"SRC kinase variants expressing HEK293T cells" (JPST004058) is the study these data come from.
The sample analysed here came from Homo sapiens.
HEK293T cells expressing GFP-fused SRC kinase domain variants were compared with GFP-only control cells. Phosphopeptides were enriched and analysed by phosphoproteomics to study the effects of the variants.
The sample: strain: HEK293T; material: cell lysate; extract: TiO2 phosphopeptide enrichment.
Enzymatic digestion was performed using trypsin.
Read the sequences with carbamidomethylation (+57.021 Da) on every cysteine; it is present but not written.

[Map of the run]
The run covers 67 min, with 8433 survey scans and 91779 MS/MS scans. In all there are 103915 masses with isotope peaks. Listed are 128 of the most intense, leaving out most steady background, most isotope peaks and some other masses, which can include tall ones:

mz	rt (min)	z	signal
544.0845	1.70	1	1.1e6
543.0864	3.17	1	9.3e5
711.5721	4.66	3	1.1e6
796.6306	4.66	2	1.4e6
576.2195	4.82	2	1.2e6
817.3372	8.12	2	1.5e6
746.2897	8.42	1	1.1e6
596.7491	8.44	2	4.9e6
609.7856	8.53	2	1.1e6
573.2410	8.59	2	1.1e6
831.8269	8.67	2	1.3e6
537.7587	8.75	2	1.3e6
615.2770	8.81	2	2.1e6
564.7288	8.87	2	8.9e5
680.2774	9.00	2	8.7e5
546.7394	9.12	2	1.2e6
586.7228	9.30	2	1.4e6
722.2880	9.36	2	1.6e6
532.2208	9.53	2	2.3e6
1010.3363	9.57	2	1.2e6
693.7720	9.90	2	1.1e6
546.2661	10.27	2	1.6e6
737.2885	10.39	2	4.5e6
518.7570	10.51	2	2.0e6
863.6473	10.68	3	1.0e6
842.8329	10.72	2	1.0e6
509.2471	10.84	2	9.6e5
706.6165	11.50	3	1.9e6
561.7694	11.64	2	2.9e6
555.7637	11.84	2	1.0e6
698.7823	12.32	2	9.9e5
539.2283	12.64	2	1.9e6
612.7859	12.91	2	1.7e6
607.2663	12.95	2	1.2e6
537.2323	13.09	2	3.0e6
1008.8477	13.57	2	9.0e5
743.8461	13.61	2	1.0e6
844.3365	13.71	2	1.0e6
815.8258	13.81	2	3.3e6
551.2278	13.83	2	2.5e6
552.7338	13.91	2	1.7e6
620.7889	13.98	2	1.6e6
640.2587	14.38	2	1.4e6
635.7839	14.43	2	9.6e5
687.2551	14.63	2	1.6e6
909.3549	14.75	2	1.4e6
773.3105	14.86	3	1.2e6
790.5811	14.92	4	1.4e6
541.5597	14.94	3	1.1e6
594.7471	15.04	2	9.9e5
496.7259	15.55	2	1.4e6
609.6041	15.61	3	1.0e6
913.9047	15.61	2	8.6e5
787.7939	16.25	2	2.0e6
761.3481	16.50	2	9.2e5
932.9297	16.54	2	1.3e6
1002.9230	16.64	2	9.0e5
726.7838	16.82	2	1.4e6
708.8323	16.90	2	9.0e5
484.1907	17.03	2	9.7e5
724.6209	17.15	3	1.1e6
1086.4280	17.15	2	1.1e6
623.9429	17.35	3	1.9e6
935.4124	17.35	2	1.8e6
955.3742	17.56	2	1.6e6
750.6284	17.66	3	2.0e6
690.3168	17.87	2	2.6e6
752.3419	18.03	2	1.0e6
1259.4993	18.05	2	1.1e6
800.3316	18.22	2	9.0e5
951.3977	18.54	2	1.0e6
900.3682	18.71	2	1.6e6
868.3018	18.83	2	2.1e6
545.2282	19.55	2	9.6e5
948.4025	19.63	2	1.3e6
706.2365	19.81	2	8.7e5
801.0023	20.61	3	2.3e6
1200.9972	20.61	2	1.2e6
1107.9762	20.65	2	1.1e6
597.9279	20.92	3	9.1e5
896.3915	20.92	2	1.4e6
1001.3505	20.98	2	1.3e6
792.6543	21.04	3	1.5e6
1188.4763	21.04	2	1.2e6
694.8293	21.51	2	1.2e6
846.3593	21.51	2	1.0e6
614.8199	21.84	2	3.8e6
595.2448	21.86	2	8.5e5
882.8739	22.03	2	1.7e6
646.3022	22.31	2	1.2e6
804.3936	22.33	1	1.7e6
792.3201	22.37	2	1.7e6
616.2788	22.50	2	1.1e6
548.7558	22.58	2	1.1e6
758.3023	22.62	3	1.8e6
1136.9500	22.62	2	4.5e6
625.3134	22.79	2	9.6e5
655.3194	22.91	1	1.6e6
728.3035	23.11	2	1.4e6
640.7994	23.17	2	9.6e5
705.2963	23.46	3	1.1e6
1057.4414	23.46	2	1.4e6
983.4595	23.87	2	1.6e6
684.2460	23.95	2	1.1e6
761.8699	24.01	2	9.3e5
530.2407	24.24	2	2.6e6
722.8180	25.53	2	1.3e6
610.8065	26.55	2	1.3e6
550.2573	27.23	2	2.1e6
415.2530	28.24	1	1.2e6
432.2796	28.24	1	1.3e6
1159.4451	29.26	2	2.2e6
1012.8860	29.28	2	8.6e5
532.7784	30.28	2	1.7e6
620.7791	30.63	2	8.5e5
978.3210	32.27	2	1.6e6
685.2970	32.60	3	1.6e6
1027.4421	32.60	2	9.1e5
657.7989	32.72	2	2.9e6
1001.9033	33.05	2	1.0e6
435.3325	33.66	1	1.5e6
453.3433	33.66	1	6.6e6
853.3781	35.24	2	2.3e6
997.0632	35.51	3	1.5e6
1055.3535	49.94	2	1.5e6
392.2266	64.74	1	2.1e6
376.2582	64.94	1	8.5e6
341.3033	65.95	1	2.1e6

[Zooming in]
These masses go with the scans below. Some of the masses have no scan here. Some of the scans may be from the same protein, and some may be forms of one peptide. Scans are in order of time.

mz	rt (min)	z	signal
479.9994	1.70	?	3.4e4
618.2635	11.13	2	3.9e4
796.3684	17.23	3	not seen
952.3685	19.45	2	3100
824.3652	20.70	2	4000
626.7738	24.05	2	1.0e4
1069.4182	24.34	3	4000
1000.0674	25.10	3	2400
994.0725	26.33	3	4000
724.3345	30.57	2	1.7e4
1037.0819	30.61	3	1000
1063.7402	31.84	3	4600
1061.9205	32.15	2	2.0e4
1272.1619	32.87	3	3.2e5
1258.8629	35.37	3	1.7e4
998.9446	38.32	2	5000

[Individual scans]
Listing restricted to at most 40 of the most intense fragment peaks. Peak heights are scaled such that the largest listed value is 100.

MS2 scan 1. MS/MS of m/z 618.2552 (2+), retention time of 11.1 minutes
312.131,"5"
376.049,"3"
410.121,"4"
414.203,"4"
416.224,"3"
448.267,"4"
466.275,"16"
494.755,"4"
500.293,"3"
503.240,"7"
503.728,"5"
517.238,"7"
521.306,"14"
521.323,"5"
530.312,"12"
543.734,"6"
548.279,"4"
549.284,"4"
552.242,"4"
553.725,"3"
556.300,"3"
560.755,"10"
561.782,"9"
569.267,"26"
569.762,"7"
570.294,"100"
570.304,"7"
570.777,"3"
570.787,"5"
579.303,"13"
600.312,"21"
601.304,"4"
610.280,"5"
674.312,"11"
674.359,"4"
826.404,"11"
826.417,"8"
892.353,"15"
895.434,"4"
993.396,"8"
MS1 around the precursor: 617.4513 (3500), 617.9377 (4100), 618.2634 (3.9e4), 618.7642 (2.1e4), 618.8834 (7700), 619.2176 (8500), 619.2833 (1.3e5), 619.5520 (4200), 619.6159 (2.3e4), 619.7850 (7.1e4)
Assignment: NQS(ph)PEPSSGPR
Confidence in the match: 90%
Peak identities:
416.224  y4+
600.312  y6+ +PS
826.404  y8+ +PE
993.396  y9+ +S(ph)
895.434  y9-H3PO4+
312.131  b3-H3PO4+
569.267  precursor-H3PO4++

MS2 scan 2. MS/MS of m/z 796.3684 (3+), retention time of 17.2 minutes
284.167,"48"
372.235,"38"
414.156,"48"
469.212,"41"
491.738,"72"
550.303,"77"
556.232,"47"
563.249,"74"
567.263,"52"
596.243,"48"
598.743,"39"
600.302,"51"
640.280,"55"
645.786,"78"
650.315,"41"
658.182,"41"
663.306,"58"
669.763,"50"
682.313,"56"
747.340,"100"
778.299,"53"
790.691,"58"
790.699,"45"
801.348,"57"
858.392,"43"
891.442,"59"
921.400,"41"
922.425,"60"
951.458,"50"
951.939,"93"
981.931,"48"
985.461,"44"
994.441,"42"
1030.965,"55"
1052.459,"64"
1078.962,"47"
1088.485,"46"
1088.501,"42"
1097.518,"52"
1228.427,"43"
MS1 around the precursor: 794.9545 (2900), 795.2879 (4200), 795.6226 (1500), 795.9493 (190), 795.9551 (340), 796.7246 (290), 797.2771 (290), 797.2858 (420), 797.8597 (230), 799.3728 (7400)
Assignment: GGVDASGKPQEAVY(ph)GQNDIHHK
Confidence in the match: 35%
Peak identities:
284.167  y2+ +HK
891.442  y7+
596.243  y9++ +Y(ph)G
645.786  y10++ +V
858.392  y14++
922.425  y15++ +K
994.441  y17++ +SG
1097.518  b12+
1052.459  b20++
801.348  y13-NH3++
985.461  y17-H2O++
1078.962  y19-NH3++
469.212  b6-H2O+
790.691  precursor-NH3+++

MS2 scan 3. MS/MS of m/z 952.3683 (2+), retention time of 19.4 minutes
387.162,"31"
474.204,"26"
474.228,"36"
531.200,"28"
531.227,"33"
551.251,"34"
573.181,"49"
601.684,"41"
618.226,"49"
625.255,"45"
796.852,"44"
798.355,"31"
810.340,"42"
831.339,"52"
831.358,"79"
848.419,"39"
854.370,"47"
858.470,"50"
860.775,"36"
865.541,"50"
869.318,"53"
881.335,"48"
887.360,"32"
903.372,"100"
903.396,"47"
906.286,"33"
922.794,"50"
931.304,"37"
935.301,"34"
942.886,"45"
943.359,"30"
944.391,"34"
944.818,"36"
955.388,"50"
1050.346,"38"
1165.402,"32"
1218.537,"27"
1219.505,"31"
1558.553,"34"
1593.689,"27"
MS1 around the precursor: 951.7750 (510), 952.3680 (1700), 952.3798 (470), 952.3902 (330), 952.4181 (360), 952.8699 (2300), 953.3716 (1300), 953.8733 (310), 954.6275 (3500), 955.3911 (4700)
Assignment: SGSPYGGGY(ph)GSGGGSGGYGSR
Confidence in the match: 35%
Next best: SGSPY(ph)GGGYGSGGGSGGYGSR [10%]; SGS(ph)PYGGGYGSGGGSGGYGSR [5%]
Positional isomers that this scan does not fully resolve.
Peak identities (top candidate):
854.370  y10+
906.286  b9+
1050.346  b11+ +GS
1558.553  y17-NH3+
474.204  b5-H2O+
531.227  b6-H2O+
903.372  precursor-H3PO4++
943.359  precursor-H2O++

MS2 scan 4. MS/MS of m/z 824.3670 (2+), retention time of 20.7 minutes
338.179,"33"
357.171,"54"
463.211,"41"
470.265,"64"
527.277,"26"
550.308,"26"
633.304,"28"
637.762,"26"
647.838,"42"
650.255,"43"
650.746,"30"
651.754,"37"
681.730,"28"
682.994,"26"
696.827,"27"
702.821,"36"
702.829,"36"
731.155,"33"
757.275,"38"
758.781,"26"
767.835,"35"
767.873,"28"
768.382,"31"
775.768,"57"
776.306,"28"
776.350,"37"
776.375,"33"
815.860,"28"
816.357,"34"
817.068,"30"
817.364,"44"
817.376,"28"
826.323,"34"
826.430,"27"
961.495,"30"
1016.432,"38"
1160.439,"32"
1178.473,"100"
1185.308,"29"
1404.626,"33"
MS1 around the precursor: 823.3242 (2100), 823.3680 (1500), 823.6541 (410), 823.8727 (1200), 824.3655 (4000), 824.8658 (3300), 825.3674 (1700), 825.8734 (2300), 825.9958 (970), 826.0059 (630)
Assignment: NELLGDDGNSSENQR
Confidence in the match: 90%
Peak identities:
633.304  y5+
1178.473  y11+
1404.626  y13+ +LL
702.821  y13++
357.171  b3+ +NEL
470.265  b4+ +L
527.277  b5+ +G
816.357  y7-H2O+
1160.439  y11-H2O+
637.762  y12-NH3++
815.860  precursor-NH3++

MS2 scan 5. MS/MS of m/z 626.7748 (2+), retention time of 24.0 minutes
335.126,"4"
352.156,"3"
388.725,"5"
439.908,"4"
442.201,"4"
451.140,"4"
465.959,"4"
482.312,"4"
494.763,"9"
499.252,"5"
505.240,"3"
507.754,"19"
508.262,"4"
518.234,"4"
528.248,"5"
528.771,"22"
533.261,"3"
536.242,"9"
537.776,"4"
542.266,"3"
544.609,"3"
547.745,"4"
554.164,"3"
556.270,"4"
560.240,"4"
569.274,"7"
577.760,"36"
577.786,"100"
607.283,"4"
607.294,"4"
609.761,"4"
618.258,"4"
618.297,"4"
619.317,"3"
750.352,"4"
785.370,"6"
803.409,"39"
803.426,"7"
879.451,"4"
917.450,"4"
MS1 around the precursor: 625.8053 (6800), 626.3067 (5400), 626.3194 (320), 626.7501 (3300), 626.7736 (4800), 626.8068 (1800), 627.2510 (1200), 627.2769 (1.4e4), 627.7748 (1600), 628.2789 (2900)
Assignment: AS(ph)PNPVAMETR
Confidence in the match: 99%
Peak identities:
536.242  y4+
607.283  y5+ +A
803.409  y7+ +PV
917.450  y8+ +N
507.754  y9++ +P
518.234  y4-H2O+
499.252  y9-NH3++
542.266  y10-H3PO4++
352.156  b4-H3PO4+
619.317  b7-H3PO4+
750.352  b8-H3PO4+
577.786  precursor-H3PO4++
618.258  precursor-NH3++
528.248  int. PVAME

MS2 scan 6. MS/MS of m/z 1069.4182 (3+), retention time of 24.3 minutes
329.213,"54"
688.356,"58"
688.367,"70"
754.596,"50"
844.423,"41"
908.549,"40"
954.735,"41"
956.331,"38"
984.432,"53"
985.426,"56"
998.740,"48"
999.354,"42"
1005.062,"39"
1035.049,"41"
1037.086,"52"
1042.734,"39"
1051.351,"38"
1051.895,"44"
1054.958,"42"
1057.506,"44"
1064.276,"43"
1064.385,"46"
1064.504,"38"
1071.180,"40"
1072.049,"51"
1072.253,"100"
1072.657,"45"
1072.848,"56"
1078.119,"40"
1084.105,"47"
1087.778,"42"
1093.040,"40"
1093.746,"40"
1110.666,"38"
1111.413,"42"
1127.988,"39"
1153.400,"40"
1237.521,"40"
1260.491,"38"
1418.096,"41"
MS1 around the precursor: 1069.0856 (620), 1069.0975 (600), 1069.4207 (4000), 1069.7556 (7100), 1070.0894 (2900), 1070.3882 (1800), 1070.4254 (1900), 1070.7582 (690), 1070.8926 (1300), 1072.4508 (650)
Assignment: no reliable match

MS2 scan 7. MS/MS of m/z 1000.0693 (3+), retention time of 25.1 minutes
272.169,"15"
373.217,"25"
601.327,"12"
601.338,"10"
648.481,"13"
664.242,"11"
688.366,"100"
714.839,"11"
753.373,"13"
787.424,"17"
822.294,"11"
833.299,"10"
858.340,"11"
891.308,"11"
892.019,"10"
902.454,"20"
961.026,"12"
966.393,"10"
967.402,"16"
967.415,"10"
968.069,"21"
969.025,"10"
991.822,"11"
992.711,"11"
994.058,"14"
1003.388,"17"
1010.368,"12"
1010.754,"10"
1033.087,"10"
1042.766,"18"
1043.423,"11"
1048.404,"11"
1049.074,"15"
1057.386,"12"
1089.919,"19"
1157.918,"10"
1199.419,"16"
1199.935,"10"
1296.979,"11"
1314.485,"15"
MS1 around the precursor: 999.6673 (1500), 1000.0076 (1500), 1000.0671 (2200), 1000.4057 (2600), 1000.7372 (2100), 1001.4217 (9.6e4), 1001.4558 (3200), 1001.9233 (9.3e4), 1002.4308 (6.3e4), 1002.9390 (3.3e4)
Assignment: VTS(ph)PSSSSSSSSSDSESDDEADVSEVTPR
Confidence in the match: 10%
Next best: VTSPSSSSSSSSSDSES(ph)DDEADVSEVTPR [10%]; VTSPSSSSSSSSSDS(ph)ESDDEADVSEVTPR [5%]
Positional isomers that this scan does not fully resolve.
Peak identities (top candidate):
272.169  y2+ +PR
373.217  y3+ +T
601.327  y5+ +EV
688.366  y6+ +S
787.424  y7+ +V
902.454  y8+ +D
967.402  precursor-H3PO4+++
994.058  precursor-H2O+++

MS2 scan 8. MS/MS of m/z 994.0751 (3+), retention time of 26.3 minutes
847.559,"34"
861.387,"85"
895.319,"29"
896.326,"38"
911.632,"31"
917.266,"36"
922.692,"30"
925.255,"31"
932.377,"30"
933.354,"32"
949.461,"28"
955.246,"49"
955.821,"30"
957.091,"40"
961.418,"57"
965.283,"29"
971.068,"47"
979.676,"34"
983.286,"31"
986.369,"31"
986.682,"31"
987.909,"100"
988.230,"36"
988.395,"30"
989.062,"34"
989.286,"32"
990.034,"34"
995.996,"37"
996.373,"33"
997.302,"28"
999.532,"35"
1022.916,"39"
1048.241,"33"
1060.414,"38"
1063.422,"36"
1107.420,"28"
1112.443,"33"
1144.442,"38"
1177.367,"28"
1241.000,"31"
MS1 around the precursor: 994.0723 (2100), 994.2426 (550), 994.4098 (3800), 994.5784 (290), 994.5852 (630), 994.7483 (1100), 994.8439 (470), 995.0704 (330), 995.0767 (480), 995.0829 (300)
Assignment: no reliable match

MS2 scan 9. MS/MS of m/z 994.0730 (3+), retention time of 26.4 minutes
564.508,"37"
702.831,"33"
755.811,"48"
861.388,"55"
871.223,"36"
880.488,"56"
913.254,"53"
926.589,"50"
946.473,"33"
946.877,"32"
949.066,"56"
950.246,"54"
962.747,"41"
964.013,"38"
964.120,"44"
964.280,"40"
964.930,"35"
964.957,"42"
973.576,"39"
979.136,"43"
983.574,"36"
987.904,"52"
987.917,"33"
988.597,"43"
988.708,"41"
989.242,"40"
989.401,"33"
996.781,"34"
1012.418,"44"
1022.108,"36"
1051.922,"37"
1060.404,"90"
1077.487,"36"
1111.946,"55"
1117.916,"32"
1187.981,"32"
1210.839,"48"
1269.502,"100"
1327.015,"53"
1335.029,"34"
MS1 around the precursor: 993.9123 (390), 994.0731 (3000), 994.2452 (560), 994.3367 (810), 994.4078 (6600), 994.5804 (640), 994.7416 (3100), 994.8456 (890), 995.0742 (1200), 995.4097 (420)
Assignment: no confident match

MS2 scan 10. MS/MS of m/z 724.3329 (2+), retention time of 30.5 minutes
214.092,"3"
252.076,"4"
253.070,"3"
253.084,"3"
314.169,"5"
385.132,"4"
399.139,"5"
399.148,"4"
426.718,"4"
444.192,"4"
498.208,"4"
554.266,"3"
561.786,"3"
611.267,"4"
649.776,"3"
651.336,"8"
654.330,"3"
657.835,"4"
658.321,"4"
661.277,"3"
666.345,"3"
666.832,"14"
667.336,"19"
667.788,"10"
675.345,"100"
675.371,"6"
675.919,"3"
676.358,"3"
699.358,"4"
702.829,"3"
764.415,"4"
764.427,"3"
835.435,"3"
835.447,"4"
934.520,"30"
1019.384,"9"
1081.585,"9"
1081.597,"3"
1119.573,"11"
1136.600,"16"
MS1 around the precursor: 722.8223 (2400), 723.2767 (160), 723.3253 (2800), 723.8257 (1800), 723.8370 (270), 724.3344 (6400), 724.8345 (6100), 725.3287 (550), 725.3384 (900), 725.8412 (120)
Assignment: unassigned

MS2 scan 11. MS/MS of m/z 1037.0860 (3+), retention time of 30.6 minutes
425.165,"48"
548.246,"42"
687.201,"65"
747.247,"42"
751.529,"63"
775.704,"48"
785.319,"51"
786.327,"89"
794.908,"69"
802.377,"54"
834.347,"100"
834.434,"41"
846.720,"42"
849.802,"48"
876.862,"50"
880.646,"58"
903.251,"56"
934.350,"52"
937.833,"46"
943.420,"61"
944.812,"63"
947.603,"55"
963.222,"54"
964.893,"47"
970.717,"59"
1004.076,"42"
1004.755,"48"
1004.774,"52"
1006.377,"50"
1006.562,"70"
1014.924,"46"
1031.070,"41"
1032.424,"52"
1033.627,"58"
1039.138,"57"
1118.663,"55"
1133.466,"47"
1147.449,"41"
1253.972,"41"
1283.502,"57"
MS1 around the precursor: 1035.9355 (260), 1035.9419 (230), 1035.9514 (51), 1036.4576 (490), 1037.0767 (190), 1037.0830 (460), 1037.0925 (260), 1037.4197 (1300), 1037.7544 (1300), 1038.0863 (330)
Assignment: SIDTESQGSSHFS(ph)PPDDIGSAESNCNYK
Confidence in the match: 20%
Next best: SIDTES(ph)QGSSHFSPPDDIGSAESNCNYK [15%]; S(ph)IDTESQGSSHFSPPDDIGSAESNCNYK [10%]; SIDTESQGS(ph)SHFSPPDDIGSAESNCNYK [5%]
Positional isomers that this scan does not fully resolve.
Peak identities (top candidate):
785.319  y6+
934.350  b17++
1031.070  precursor-H2O+++

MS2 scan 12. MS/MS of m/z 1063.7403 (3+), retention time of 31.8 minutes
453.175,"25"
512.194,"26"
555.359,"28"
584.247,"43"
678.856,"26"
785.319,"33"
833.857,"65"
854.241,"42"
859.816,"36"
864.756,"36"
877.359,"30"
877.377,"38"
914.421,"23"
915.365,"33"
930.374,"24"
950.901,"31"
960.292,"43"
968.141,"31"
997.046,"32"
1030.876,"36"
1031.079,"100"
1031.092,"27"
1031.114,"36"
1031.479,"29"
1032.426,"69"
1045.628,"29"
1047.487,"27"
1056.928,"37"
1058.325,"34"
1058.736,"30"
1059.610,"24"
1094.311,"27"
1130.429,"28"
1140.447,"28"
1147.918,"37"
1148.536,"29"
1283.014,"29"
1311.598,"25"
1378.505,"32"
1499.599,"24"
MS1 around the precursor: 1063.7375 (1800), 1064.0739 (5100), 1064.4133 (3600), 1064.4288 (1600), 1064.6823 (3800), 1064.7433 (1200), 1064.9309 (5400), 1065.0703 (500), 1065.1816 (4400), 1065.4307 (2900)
Assignment: S(ph)IDTESQGSSHFS(ph)PPDDIGSAESNCNYK
Confidence in the match: 10%
Next best: SIDTES(ph)QGSSHFS(ph)PPDDIGSAESNCNYK [5%]; S(ph)IDTES(ph)QGSSHFSPPDDIGSAESNCNYK [5%]; SIDTES(ph)QGS(ph)SHFSPPDDIGSAESNCNYK [5%]
Positional isomers that this scan does not fully resolve.
Peak identities (top candidate):
584.247  y4+
785.319  y6+ +SN
833.857  y15++
1030.876  b18++
1031.079  precursor-H3PO4+++

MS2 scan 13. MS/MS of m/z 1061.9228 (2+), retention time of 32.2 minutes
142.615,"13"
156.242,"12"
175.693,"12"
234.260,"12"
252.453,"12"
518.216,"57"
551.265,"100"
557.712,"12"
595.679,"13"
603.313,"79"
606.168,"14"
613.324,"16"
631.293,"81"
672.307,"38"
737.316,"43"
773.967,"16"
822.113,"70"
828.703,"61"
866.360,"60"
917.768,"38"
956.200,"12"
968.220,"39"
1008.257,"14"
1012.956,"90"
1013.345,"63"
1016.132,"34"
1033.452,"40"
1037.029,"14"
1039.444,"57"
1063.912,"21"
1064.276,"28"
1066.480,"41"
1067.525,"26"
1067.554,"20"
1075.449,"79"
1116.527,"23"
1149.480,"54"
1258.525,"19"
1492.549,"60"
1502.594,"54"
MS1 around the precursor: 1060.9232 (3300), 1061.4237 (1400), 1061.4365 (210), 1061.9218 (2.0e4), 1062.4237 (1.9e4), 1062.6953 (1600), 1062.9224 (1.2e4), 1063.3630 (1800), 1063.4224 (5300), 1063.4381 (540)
Assignment: SDSDLLTCS(ph)PTEDATMGSR
Confidence in the match: 75%
Next best: SDSDLLT(ph)CSPTEDATMGSR [10%]
Positional isomers that this scan does not fully resolve.
Peak identities (top candidate):
551.265  y5+
737.316  y7+ +DA
866.360  y8+ +E
1492.549  y13+
518.216  b5+
631.293  b6+ +L

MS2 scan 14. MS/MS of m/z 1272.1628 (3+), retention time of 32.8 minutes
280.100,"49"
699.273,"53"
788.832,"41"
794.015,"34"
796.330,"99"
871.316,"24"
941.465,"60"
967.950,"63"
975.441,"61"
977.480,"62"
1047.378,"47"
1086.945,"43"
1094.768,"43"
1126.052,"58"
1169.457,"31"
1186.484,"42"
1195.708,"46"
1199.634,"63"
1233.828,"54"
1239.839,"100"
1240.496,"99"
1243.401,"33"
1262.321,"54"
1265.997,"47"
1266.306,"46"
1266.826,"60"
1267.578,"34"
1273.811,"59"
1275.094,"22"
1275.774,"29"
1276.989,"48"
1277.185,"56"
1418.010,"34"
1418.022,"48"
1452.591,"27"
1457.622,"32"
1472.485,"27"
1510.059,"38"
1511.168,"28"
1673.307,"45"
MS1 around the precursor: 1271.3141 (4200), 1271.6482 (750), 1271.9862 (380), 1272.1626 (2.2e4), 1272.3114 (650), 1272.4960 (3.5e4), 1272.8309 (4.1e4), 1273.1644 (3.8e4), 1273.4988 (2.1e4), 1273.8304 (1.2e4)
Assignment: GSAPHSES(ph)DLPEQEEEILGSDDDEQEDPNDYCK
Confidence in the match: 25%
Next best: GSAPHS(ph)ESDLPEQEEEILGSDDDEQEDPNDYCK [20%]; GS(ph)APHSESDLPEQEEEILGSDDDEQEDPNDYCK [10%]; GSAPHSESDLPEQEEEILGS(ph)DDDEQEDPNDYCK [5%]
Positional isomers that this scan does not fully resolve.
Peak identities (top candidate):
699.273  y5+
796.330  y6+ +P
1086.945  b20++
1452.591  b26++
1510.059  b27++ +D

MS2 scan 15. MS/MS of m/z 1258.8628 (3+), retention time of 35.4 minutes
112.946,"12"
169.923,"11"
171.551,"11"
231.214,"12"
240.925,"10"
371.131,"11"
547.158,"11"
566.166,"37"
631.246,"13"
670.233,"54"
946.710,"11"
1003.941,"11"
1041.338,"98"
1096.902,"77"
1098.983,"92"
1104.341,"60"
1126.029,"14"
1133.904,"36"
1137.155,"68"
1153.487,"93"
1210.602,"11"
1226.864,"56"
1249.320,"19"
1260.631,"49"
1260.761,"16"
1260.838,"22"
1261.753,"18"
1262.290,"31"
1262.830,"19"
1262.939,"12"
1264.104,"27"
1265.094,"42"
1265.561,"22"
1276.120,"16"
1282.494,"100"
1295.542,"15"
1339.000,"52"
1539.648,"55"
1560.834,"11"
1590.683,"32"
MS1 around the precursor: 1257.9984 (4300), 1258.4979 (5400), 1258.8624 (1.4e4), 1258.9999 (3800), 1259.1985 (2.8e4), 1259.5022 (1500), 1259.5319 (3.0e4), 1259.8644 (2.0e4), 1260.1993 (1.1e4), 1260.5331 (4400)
Assignment: unidentified

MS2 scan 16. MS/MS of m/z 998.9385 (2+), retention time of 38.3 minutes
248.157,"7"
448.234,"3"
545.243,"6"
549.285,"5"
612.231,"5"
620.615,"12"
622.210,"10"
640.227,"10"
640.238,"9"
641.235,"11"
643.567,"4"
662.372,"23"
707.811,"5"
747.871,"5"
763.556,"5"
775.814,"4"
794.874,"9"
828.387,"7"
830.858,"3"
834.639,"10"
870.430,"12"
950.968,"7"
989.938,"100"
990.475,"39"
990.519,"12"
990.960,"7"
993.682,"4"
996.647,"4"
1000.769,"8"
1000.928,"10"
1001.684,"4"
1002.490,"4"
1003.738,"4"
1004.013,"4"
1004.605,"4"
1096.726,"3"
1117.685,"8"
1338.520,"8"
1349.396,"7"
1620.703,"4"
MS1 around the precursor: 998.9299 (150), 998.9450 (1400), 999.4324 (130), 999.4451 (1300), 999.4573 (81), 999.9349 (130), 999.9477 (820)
Assignment: EEDEHPY(ph)ELLLTAETK
Confidence in the match: 90%
Peak identities:
248.157  y2+ +TK
448.234  y4+ +AE
549.285  y5+ +T
662.372  y6+ +L
747.871  y12++
640.227  b5+
1620.703  b13+
622.210  b5-H2O+
989.938  precursor-H2O++

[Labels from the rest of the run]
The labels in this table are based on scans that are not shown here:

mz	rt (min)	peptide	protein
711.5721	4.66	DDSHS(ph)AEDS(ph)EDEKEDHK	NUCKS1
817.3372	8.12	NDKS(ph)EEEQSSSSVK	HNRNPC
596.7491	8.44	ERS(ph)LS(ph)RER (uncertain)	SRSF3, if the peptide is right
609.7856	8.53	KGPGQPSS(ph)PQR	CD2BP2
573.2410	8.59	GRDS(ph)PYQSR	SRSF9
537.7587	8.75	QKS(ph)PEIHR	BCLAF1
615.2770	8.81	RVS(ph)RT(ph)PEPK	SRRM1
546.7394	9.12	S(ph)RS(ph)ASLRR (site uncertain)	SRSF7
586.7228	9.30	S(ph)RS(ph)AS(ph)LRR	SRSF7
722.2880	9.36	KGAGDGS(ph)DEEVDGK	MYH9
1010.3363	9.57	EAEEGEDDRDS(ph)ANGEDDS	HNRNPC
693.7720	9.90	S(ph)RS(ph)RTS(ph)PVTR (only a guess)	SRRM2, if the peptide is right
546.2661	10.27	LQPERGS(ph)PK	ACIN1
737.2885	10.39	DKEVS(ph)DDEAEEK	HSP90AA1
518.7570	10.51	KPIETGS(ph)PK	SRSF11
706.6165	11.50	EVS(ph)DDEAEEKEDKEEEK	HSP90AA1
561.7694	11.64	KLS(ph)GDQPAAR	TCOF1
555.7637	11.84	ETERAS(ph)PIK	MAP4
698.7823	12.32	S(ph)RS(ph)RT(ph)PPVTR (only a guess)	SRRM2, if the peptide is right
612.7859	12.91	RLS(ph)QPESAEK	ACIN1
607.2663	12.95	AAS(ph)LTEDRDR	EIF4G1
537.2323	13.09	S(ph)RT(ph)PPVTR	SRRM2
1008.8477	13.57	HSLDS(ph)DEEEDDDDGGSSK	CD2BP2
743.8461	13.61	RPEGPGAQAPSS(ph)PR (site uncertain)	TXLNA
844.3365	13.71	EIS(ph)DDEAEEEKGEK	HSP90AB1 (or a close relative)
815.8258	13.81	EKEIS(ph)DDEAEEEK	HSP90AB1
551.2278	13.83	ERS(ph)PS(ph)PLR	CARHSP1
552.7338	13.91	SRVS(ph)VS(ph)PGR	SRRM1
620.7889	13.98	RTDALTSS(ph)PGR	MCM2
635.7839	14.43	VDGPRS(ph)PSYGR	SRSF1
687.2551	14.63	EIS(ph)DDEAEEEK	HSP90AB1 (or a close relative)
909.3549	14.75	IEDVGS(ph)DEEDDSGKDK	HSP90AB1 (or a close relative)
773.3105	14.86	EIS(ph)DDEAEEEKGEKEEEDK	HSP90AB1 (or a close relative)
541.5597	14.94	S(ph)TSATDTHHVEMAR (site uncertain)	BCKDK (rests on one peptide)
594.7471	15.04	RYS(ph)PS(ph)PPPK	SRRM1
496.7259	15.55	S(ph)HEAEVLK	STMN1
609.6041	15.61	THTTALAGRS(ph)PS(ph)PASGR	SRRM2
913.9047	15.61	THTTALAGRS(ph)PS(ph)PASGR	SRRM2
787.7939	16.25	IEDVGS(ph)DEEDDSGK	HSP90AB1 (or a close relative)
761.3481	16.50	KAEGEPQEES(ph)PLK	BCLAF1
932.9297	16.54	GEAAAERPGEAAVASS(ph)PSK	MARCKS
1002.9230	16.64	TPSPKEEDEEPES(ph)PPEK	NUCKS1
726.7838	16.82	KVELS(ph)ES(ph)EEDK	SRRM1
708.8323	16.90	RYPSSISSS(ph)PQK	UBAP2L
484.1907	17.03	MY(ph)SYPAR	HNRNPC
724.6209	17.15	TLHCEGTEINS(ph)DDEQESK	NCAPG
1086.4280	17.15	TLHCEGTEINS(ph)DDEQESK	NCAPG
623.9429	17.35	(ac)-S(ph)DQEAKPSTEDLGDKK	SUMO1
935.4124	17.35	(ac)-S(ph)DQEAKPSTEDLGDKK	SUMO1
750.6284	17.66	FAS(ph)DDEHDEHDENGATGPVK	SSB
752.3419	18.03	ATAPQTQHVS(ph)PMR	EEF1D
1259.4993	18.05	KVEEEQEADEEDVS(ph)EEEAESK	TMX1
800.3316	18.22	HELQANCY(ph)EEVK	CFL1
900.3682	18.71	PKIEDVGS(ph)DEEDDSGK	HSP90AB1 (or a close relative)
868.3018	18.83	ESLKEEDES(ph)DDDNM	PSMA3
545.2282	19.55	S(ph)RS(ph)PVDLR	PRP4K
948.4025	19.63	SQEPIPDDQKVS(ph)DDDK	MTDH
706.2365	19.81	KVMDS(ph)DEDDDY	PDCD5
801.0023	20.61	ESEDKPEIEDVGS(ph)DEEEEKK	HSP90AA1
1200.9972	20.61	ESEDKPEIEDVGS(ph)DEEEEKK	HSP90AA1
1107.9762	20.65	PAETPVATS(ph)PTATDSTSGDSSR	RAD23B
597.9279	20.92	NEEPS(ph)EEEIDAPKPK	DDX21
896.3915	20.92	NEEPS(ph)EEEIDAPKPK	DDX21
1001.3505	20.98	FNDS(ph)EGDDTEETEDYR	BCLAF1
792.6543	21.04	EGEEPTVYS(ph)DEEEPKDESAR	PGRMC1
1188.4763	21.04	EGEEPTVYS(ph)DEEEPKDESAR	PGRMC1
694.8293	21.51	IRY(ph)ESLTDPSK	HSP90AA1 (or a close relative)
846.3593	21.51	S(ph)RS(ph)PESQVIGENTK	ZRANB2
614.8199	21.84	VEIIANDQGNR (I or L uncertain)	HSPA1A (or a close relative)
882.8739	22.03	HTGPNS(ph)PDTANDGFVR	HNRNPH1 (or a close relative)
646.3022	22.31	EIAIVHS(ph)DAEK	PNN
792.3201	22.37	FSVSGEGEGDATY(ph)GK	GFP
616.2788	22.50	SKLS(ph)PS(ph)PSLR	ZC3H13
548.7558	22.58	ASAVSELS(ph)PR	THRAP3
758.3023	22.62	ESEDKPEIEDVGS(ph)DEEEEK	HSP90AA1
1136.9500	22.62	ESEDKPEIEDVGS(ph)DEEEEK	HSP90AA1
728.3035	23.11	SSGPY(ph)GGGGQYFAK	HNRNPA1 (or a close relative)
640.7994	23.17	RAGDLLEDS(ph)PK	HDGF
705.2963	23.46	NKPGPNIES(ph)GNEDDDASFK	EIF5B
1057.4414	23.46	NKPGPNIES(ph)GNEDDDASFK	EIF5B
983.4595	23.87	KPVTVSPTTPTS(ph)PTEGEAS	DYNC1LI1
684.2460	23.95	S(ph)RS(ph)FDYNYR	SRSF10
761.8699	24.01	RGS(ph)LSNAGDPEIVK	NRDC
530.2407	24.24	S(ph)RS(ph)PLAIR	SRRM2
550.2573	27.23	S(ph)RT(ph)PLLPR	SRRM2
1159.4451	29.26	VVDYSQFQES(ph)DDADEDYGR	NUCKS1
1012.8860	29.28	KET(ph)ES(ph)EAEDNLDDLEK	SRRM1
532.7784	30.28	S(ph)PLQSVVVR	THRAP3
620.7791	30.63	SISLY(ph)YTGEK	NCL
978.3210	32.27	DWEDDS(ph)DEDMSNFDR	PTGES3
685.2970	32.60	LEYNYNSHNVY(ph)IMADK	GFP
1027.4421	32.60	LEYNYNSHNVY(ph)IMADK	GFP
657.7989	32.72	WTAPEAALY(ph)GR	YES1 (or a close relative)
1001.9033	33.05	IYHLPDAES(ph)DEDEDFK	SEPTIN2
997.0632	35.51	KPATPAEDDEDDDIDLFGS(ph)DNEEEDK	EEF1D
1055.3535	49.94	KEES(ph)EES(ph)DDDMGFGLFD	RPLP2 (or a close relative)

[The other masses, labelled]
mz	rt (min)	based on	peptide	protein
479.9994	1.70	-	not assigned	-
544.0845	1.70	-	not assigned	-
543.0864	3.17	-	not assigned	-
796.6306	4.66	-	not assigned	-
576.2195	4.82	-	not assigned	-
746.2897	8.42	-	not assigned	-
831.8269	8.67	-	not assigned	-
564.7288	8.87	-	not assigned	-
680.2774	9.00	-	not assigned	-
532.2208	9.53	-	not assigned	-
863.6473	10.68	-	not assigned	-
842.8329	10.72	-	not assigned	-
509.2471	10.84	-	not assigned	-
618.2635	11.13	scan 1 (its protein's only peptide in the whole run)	NQS(ph)PEPSSGPR	RFTN1 (rests on one peptide)
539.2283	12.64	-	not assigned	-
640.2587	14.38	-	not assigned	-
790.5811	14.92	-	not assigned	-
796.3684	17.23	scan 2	GGVDASGKPQEAVY(ph)GQNDIHHK (only a guess)	G3BP2, if the peptide is right
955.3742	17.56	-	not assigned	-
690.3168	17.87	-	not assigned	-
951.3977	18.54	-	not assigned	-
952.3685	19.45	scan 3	SGSPYGGGY(ph)GSGGGSGGYGSR (only a guess)	HNRNPA3, if the peptide is right
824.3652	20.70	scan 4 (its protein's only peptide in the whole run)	NELLGDDGNSSENQR	VTI1A (rests on one peptide)
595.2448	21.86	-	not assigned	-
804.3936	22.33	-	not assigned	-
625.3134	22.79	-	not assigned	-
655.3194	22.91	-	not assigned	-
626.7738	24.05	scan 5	AS(ph)PNPVAMETR	SAP130
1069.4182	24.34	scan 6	not assigned	-
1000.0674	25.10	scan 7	VTS(ph)PSSSSSSSSSDSESDDEADVSEVTPR (only a guess)	NDUFV3, if the peptide is right
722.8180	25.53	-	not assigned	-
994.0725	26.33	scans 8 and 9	not assigned	-
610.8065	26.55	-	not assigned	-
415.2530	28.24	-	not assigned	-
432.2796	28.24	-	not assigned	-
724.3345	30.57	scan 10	not assigned	-
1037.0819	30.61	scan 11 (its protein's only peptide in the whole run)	SIDTESQGSSHFS(ph)PPDDIGSAESNCNYK (only a guess)	MFAP3, if the peptide is right (rests on one peptide)
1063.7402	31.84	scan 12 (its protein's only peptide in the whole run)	S(ph)IDTESQGSSHFS(ph)PPDDIGSAESNCNYK (only a guess)	MFAP3, if the peptide is right (rests on one peptide)
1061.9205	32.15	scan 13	SDSDLLTCS(ph)PTEDATMGSR (site uncertain)	ANKS1A
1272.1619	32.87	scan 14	GSAPHSES(ph)DLPEQEEEILGSDDDEQEDPNDYCK (only a guess)	SRPK1, if the peptide is right
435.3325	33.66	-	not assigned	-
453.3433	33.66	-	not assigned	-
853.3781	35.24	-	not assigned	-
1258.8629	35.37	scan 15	not assigned	-
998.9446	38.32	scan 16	EEDEHPY(ph)ELLLTAETK	ANKS1A
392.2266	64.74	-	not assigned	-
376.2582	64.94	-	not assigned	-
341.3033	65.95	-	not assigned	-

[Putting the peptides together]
- Scans 13 and 16: 2 peptides of Ankyrin repeat and SAM domain-containing protein 1A (ANKS1A, Q92625). These scans cover residues 449-464 and 626-644 of its 1134 residues.